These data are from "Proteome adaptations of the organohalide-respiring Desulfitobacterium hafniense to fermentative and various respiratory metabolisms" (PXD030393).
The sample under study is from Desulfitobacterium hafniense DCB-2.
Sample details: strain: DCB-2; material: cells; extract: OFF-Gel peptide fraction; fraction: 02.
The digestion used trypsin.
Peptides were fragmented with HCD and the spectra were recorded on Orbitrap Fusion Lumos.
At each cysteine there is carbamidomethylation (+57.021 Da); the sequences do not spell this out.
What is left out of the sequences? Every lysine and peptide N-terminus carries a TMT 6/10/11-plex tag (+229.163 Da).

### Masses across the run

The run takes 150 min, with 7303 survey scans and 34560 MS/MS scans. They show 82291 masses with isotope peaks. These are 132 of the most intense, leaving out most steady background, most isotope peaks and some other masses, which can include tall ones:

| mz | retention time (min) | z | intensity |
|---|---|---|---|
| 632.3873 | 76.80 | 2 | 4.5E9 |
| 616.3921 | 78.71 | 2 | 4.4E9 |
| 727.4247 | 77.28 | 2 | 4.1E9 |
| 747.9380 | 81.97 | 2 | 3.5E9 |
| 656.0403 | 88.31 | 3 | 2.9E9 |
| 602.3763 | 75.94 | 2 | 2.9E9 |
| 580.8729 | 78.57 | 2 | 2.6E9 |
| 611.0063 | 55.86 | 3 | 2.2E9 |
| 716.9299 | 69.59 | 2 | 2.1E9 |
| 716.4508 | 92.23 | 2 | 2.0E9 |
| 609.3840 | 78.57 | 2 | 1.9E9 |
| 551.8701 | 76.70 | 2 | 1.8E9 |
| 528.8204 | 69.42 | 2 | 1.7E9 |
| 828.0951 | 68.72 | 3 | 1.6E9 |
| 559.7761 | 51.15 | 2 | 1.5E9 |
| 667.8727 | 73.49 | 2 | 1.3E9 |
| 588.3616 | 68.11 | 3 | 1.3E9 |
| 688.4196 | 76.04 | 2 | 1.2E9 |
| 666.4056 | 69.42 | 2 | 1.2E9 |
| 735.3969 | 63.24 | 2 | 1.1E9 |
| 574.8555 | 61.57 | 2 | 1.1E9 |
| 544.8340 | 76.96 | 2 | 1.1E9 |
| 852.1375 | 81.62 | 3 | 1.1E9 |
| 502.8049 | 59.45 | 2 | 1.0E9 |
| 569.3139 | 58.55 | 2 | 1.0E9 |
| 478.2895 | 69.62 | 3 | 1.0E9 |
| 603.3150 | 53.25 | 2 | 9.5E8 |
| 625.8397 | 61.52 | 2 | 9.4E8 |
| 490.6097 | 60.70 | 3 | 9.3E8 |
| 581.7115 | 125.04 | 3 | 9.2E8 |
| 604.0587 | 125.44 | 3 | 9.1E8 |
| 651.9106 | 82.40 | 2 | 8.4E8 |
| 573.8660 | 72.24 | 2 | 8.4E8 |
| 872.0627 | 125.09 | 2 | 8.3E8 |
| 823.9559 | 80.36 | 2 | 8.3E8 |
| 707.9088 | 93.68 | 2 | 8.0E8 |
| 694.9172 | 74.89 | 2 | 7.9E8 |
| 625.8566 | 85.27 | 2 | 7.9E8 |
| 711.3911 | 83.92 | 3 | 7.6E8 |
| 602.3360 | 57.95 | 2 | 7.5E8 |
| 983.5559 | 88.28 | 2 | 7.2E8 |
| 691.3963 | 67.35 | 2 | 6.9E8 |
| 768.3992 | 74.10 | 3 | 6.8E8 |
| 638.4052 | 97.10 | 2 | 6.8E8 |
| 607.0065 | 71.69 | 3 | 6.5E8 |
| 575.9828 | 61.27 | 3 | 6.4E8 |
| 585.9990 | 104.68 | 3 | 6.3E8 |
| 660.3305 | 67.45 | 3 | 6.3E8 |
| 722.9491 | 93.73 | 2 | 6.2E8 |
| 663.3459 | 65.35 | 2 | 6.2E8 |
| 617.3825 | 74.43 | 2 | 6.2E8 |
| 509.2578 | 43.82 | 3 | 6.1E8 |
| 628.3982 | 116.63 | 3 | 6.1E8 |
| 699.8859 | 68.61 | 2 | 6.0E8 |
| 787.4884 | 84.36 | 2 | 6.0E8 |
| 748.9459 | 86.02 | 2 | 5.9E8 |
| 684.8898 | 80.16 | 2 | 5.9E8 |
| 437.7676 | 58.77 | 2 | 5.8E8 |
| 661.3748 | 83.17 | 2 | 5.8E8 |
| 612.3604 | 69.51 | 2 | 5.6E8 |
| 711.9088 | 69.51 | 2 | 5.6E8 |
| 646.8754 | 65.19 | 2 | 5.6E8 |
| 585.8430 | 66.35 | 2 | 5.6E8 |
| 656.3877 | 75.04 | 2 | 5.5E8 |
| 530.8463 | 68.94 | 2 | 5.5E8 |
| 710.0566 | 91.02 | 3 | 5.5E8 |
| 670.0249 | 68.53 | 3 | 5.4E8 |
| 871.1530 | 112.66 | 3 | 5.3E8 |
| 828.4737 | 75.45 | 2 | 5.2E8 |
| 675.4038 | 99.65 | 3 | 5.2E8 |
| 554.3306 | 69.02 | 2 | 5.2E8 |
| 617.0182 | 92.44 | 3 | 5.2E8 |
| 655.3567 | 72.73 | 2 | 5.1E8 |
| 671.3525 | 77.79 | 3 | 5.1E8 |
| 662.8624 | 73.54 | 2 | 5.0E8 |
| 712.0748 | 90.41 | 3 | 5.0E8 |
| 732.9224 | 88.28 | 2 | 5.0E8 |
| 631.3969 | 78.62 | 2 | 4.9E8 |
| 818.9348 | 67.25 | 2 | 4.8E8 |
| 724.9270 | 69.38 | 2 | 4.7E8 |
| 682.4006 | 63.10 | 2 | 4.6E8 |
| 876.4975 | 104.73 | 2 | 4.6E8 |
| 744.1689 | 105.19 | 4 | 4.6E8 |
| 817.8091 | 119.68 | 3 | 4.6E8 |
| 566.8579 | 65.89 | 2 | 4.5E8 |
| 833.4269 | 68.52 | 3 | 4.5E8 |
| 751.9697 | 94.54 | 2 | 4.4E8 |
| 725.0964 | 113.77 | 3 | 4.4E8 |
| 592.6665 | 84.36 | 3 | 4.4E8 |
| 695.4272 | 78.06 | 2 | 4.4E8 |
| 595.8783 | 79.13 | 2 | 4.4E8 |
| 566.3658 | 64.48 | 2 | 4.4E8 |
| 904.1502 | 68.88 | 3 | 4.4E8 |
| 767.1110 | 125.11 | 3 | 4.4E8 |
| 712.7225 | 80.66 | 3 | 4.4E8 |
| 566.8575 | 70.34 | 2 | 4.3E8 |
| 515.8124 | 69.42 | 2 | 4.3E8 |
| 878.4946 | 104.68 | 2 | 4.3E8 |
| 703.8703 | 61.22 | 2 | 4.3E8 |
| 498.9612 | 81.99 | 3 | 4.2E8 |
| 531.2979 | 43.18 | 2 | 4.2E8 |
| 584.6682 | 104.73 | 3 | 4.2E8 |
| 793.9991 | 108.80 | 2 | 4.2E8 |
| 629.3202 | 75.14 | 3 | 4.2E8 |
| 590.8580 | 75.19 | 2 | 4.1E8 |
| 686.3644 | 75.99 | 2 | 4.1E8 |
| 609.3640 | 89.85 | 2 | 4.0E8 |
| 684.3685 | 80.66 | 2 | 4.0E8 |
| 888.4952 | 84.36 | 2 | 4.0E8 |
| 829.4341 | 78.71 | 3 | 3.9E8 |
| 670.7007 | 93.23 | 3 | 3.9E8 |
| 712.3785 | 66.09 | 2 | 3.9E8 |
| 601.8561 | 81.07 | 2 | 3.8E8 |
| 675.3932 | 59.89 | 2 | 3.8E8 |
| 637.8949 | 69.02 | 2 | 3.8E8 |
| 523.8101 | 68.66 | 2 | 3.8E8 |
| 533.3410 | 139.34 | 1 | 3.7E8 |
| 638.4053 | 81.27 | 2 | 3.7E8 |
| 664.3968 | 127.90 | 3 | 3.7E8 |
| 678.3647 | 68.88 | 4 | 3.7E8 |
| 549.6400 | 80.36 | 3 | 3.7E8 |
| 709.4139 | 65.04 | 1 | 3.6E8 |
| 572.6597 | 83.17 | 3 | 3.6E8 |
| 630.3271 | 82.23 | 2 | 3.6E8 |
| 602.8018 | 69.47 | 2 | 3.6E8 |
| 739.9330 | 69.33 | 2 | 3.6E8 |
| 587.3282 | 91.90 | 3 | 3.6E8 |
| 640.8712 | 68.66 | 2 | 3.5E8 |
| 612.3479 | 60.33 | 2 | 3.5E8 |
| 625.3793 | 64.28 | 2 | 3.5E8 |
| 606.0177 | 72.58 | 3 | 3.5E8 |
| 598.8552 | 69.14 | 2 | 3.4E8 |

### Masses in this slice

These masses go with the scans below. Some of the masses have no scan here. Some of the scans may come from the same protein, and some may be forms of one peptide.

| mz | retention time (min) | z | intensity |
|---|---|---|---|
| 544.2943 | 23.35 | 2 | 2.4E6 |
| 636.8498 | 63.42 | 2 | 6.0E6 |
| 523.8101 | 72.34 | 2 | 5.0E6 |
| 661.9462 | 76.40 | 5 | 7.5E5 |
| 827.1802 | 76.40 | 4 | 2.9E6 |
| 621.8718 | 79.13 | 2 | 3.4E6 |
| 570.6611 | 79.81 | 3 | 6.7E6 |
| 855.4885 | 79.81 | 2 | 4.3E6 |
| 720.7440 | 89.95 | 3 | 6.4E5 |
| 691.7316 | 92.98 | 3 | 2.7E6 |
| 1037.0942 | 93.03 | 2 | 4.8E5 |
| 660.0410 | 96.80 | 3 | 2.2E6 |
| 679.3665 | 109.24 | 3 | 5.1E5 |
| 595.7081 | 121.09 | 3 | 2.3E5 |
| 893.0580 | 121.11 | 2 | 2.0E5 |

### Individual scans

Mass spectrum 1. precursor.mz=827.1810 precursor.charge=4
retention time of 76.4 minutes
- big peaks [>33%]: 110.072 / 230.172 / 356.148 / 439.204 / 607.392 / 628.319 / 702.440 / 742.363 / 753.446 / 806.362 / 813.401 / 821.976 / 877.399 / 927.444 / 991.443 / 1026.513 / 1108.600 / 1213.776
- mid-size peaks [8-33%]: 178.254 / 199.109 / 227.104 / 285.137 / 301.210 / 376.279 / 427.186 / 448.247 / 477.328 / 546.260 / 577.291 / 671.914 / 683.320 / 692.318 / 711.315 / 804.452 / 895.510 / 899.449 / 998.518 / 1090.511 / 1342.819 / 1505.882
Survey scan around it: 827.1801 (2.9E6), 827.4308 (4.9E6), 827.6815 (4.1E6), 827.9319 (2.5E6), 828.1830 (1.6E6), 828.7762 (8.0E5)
Sequences that fit:
  AM(+15.99)EDNANVPEEAFHYEGPKPQTK (confidence 99%)
Protein: Metal dependent phosphohydrolase (Dhaf_4279, B8FUL4)
Assignments: y1 at 376.279 | y2 at 477.328 | y4 at 702.440 | y7 at 1213.776 | y7^2+ at 607.392 | y8 at 1342.819 | y8^2+ at 671.914 | y9 at 1505.882 | y9^2+ at 753.446 | y10^2+ at 821.976 | y11^2+ at 895.510 | y15^2+ at 1108.600 | b1 at 301.210 | b2 at 448.247 | b3 at 577.291 | b4 at 692.318 | b5 at 806.362 | b6 at 877.399 | b7 at 991.443 | b8 at 1090.511 | b4-CH4SO at 628.319 | b5-CH4SO at 742.363 | b6-CH4SO at 813.401 | b7-CH4SO at 927.444 | b8-CH4SO at 1026.513 | internal PE-CO at 199.109 | internal PE at 227.104 | internal FH at 285.137 | internal PEE at 356.148 | internal PEEA at 427.186 | internal PEEAFH at 711.315 | immonium H at 110.072 | intact tag at 230.172

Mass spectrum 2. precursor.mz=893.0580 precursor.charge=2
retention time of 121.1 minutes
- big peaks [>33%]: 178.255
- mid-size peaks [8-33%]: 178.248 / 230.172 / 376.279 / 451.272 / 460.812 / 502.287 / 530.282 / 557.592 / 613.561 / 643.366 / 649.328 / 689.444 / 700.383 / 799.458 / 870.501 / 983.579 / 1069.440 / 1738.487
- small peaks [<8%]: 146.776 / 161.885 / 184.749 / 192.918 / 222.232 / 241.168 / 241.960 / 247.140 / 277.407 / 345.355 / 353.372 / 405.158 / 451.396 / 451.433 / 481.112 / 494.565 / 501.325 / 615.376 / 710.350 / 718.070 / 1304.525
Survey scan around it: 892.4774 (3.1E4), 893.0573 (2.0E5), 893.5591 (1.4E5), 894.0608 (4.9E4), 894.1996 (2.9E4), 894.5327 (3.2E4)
Sequences that fit:
  DNAIGVALLALEK (confidence 99%)
Protein: N(6)-L-threonylcarbamoyladenine synthase (Dhaf_3503, B8FQ60)
Assignments: y1 at 376.279 | y4 at 689.444 | b3 at 530.282 | b4 at 643.366 | b5 at 700.383 | b6 at 799.458 | b7 at 870.501 | b8 at 983.579 | a3 at 502.287 | a4 at 615.376 | intact tag at 230.172

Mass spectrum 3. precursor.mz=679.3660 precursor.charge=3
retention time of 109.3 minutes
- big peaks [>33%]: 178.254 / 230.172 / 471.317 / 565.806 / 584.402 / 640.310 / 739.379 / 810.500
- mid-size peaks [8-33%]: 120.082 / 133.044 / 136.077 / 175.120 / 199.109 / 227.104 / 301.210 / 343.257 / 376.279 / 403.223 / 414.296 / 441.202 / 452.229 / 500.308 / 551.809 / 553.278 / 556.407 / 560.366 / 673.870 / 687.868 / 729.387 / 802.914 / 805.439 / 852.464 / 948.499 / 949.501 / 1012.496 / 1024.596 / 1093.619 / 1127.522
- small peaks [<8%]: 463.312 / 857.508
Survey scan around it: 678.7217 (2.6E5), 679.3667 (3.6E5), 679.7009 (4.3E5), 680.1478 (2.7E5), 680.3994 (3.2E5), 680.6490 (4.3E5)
Sequences that fit:
  ALGLPEVDCLVSTGYGR (confidence 99%)
Protein: CoA-substrate-specific enzyme activase (Dhaf_4398, B8FVK1)
Assignments: y1 at 175.120 | y4 at 452.229 | y5 at 553.278 | y6 at 640.310 | y7 at 739.379 | y8 at 852.464 | y9 at 1012.496 | y10 at 1127.522 | b1 at 301.210 | b2 at 414.296 | b3 at 471.317 | b4 at 584.402 | b6 at 810.500 | b8 at 1024.596 | a4 at 556.407 | internal PE-CO at 199.109 | internal PE at 227.104 | internal PEVD at 441.202 | immonium C(cam) at 133.044 | immonium Y at 136.077 | intact tag at 230.172

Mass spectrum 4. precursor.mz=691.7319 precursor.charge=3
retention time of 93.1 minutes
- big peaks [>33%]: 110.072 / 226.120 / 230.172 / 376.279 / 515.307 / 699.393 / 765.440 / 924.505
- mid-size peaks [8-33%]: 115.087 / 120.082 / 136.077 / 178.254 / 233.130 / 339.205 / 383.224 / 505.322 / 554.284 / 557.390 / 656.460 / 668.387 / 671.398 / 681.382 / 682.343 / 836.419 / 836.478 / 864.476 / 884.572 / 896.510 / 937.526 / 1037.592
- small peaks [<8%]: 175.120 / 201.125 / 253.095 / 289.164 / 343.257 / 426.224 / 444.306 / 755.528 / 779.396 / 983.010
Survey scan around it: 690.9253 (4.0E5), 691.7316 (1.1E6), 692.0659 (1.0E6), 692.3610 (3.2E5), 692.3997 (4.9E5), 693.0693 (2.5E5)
Sequences that fit:
  LGDPSPQLVTAPYEK (confidence 99%)
Protein: Metal dependent phosphohydrolase (Dhaf_4279, B8FUL4)
Assignments: y1 at 376.279 | y2 at 505.322 | y3 at 668.387 | y4 at 765.440 | y4^2+ at 383.224 | y5 at 836.478 | y6 at 937.526 | b1 at 343.257 | b3 at 515.307 | b5 at 699.393 | b7 at 924.505 | b8 at 1037.592 | b5-H2O at 681.382 | a5 at 671.398 | a7 at 896.510 | internal VT at 201.125 | internal PQ at 226.120 | internal PQL at 339.205 | immonium Y at 136.077 | intact tag at 230.172

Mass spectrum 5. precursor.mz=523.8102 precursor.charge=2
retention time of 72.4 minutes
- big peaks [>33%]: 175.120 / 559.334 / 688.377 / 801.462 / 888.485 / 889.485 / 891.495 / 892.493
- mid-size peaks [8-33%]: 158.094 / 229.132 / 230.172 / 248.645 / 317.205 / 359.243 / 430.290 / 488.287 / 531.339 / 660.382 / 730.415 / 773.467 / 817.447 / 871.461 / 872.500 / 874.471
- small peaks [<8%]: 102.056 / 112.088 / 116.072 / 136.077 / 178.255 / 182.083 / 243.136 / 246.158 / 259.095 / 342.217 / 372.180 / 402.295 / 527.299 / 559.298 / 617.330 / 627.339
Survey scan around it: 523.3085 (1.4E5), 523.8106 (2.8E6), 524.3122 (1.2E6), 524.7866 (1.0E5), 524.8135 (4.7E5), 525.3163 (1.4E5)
Sequences that fit:
  SLEELAR (confidence 99%)
Protein: N(6)-L-threonylcarbamoyladenine synthase (Dhaf_3503, B8FQ60)
Assignments: y1 at 175.120 | y2 at 246.158 | y3 at 359.243 | y4 at 488.287 | y5 at 617.330 | y6 at 730.415 | b1 at 317.205 | b2 at 430.290 | b3 at 559.334 | b4 at 688.377 | b5 at 801.462 | b6 at 872.500 | y1-NH3 at 158.094 | y2-NH3 at 229.132 | y3-NH3 at 342.217 | a2 at 402.295 | a3 at 531.339 | a4 at 660.382 | a5 at 773.467 | internal LE at 243.136 | internal EE at 259.095 | internal LEE at 372.180 | immonium E at 102.056 | immonium R-NH3 at 112.088 | intact tag at 230.172

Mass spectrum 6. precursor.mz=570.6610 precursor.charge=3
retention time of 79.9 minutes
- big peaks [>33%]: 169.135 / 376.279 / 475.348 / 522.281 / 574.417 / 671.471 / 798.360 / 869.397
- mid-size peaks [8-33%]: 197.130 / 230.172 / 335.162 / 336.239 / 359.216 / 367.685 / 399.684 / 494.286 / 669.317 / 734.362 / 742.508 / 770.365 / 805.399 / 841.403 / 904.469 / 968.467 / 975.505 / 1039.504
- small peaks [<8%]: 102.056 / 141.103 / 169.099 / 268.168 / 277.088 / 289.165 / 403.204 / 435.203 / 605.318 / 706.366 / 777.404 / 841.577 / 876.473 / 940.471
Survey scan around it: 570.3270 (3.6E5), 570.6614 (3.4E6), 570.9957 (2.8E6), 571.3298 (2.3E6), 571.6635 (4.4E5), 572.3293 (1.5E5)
Sequences that fit:
  EYM(+15.99)EAVAPVVK (confidence 99%)
Protein: 4-hydroxy-2-oxovalerate aldolase (Dhaf_1245, B8G187)
Assignments: y1 at 376.279 | y2 at 475.348 | y3 at 574.417 | y4 at 671.471 | y4^2+ at 336.239 | y5 at 742.508 | y6 at 841.577 | b1 at 359.216 | b2 at 522.281 | b3 at 669.317 | b4 at 798.360 | b5 at 869.397 | b6 at 968.467 | b7 at 1039.504 | b3-CH4SO at 605.318 | b4-CH4SO at 734.362 | b5-CH4SO at 805.399 | b6-CH4SO at 904.469 | b7-CH4SO at 975.505 | a2 at 494.286 | a4 at 770.365 | a5 at 841.403 | a6 at 940.471 | internal AP-CO at 141.103 | internal AP at 169.099 | internal PV-CO at 169.135 | internal PV at 197.130 | internal VAP at 268.168 | internal M(+15.99)E at 277.088 | immonium E at 102.056 | intact tag at 230.172

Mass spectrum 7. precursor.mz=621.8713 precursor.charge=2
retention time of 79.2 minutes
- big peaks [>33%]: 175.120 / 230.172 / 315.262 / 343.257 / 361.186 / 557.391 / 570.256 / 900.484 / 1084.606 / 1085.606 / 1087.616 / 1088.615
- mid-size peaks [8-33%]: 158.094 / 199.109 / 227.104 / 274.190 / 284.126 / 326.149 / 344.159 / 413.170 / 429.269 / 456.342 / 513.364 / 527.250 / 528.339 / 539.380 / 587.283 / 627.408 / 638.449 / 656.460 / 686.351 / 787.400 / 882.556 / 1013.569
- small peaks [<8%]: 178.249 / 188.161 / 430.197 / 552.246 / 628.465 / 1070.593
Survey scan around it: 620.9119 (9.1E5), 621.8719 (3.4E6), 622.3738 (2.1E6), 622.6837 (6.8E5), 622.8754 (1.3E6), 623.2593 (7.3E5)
Sequences that fit:
  ILTVPEGER (confidence 99%)
Protein: N(6)-L-threonylcarbamoyladenine synthase (Dhaf_3503, B8FQ60)
Assignments: y1 at 175.120 | y3 at 361.186 | y5 at 587.283 | y6 at 686.351 | y7 at 787.400 | y8 at 900.484 | b1 at 343.257 | b2 at 456.342 | b3 at 557.391 | b4 at 656.460 | b6 at 882.556 | y1-NH3 at 158.094 | y3-NH3 at 344.159 | y5-NH3 at 570.256 | b3-H2O at 539.380 | b4-H2O at 638.449 | a1 at 315.262 | a4 at 628.465 | internal PE-CO at 199.109 | internal PE at 227.104 | internal PEG at 284.126 | internal PEGE at 413.170 | intact tag at 230.172

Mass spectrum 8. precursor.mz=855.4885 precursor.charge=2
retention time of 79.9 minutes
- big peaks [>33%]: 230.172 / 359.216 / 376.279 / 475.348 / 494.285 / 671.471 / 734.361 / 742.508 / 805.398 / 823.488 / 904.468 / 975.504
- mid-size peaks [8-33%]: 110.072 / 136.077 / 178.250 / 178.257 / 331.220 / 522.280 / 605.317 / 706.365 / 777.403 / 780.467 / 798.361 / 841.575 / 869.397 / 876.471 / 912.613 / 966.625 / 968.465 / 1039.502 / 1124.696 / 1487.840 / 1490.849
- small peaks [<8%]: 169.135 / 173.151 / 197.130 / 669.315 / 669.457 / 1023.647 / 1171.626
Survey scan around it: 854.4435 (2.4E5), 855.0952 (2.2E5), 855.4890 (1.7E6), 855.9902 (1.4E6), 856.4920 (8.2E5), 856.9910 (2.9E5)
The same neutral mass as scan 6, in a different charge state and at about the same time. The peaks in common include scan 6's b5, b6, b7, y1, y2, y4, y5 and y6.
Sequences that fit:
  EYM(+15.99)EAVAPVVK (confidence 99%)
Protein: 4-hydroxy-2-oxovalerate aldolase (Dhaf_1245, B8G187)
Assignments: y1 at 376.279 | y2 at 475.348 | y4 at 671.471 | y5 at 742.508 | y6 at 841.575 | y7 at 912.613 | b1 at 359.216 | b2 at 522.280 | b3 at 669.315 | b4 at 798.361 | b5 at 869.397 | b6 at 968.465 | b7 at 1039.502 | y8-H2O at 1023.647 | y9-CH4SO at 1124.696 | b3-CH4SO at 605.317 | b4-CH4SO at 734.361 | b5-CH4SO at 805.398 | b6-CH4SO at 904.468 | b7-CH4SO at 975.504 | b9-CH4SO at 1171.626 | a1 at 331.220 | a2 at 494.285 | p-CH4SO^2+ at 823.488 | internal PV-CO at 169.135 | internal PV at 197.130 | immonium Y at 136.077 | intact tag at 230.172

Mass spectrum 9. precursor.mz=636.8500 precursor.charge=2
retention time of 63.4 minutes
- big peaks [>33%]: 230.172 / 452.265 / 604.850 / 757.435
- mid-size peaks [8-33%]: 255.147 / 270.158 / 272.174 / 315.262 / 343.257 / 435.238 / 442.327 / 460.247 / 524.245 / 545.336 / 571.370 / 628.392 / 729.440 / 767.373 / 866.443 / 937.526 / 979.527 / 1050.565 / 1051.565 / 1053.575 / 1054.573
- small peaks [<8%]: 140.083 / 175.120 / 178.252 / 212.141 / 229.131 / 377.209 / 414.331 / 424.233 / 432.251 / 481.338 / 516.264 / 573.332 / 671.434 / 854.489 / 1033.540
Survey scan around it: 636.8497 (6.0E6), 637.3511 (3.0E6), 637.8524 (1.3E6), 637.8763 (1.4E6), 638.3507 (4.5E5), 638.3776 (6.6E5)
Sequences that fit:
  IVEGEPM(+15.99)PR (confidence 99%)
Protein: CoA-substrate-specific enzyme activase (Dhaf_4398, B8FVK1)
Assignments: y1 at 175.120 | y2 at 272.174 | y4 at 516.264 | b1 at 343.257 | b2 at 442.327 | b3 at 571.370 | b4 at 628.392 | b5 at 757.435 | b6 at 854.489 | y2-NH3 at 255.147 | y4-CH4SO at 452.265 | y7-CH4SO at 767.373 | y8-CH4SO at 866.443 | b7-CH4SO at 937.526 | a1 at 315.262 | a2 at 414.331 | a5 at 729.440 | p-CH4SO^2+ at 604.850 | intact tag at 230.172

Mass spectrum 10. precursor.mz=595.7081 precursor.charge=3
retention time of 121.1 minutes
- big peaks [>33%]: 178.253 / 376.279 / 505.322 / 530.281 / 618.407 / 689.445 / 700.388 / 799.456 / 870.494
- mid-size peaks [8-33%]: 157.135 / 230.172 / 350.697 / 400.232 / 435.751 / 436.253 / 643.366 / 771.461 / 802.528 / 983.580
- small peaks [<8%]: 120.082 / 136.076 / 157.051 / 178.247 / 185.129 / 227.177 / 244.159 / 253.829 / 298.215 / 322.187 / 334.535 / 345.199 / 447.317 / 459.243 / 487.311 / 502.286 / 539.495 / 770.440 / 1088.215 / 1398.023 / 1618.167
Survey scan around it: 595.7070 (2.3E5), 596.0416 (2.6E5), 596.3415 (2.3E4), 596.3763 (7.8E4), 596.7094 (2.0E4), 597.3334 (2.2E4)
The same neutral mass as scan 2, in a different charge state and at about the same time. The peaks in common include that scan's b3, b4, b5, b6, b7, b8, y1 and y4.
Sequences that fit:
  DNAIGVALLALEK (confidence 99%)
Protein: N(6)-L-threonylcarbamoyladenine synthase (Dhaf_3503, B8FQ60)
Assignments: y1 at 376.279 | y2 at 505.322 | y3 at 618.407 | y4 at 689.445 | y5 at 802.528 | b1 at 345.199 | b2 at 459.243 | b3 at 530.281 | b4 at 643.366 | b5 at 700.388 | b6 at 799.456 | b7 at 870.494 | b8 at 983.580 | y2-H2O at 487.311 | y2-H2O^2+ at 244.159 | a3 at 502.286 | a6 at 771.461 | internal AI-CO at 157.135 | internal AI at 185.129 | internal LL at 227.177 | internal ALL at 298.215 | intact tag at 230.172

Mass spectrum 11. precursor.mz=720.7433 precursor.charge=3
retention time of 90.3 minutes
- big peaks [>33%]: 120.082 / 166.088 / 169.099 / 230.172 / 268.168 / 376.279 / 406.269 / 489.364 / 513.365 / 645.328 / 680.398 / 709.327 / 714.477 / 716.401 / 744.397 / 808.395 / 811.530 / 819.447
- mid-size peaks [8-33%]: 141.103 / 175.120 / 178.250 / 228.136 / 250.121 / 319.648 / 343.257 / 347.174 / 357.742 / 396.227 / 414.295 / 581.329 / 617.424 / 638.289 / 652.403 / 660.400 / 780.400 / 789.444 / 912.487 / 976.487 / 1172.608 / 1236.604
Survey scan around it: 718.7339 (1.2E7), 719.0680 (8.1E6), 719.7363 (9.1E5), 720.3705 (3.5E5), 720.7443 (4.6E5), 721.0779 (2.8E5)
Sequences that fit:
  IAVM(+15.99)ESSSEGLPPQLK (confidence 99%)
Protein: CoA-substrate-specific enzyme activase (Dhaf_4398, B8FVK1)
Assignments: y1 at 376.279 | y2 at 489.364 | y3 at 617.424 | y4 at 714.477 | y4^2+ at 357.742 | y5 at 811.530 | y5^2+ at 406.269 | b1 at 343.257 | b2 at 414.295 | b3 at 513.365 | b4 at 660.400 | b5 at 789.444 | b10 at 1236.604 | b10-CH4SO at 1172.608 | internal GLP at 268.168 | intact tag at 230.172

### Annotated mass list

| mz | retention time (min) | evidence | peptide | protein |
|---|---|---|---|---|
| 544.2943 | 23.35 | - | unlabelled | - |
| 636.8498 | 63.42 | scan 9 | IVEGEPM(+15.99)PR | CoA-substrate-specific enzyme activase (B8FVK1) |
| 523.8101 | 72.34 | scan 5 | SLEELAR | N(6)-L-threonylcarbamoyladenine synthase (B8FQ60) |
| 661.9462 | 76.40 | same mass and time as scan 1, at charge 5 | AM(+15.99)EDNANVPEEAFHYEGPKPQTK | Metal dependent phosphohydrolase (B8FUL4) |
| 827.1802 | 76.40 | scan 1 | AM(+15.99)EDNANVPEEAFHYEGPKPQTK | Metal dependent phosphohydrolase (B8FUL4) |
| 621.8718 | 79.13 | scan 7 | ILTVPEGER | N(6)-L-threonylcarbamoyladenine synthase (B8FQ60) |
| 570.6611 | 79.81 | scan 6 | EYM(+15.99)EAVAPVVK | Dhaf_1245 |
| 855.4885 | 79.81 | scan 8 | EYM(+15.99)EAVAPVVK | Dhaf_1245 |
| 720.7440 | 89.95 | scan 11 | IAVM(+15.99)ESSSEGLPPQLK | CoA-substrate-specific enzyme activase (B8FVK1) |
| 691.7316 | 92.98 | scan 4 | LGDPSPQLVTAPYEK | Metal dependent phosphohydrolase (B8FUL4) |
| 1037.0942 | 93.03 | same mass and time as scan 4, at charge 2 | LGDPSPQLVTAPYEK | Metal dependent phosphohydrolase (B8FUL4) |
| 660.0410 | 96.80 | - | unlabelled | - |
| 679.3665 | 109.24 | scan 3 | ALGLPEVDCLVSTGYGR | CoA-substrate-specific enzyme activase (B8FVK1) |
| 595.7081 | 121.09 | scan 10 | DNAIGVALLALEK | N(6)-L-threonylcarbamoyladenine synthase (B8FQ60) |
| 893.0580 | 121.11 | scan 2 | DNAIGVALLALEK | N(6)-L-threonylcarbamoyladenine synthase (B8FQ60) |

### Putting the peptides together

- Scans 1 and 4: 2 peptides of Metal dependent phosphohydrolase (Dhaf_4279, B8FUL4). These scans cover residues 49-63 and 604-626 of its 746 residues.
- Scans 2, 5, 7 and 10: 3 peptides of N(6)-L-threonylcarbamoyladenine synthase (Dhaf_3503, B8FQ60). These scans cover residues 32-40, 188-194 and 299-311 of its 317 residues.
- Scans 3, 9 and 11: 3 peptides of CoA-substrate-specific enzyme activase (Dhaf_4398, B8FVK1). These scans cover residues 16-31, 59-75 and 182-190 of its 266 residues.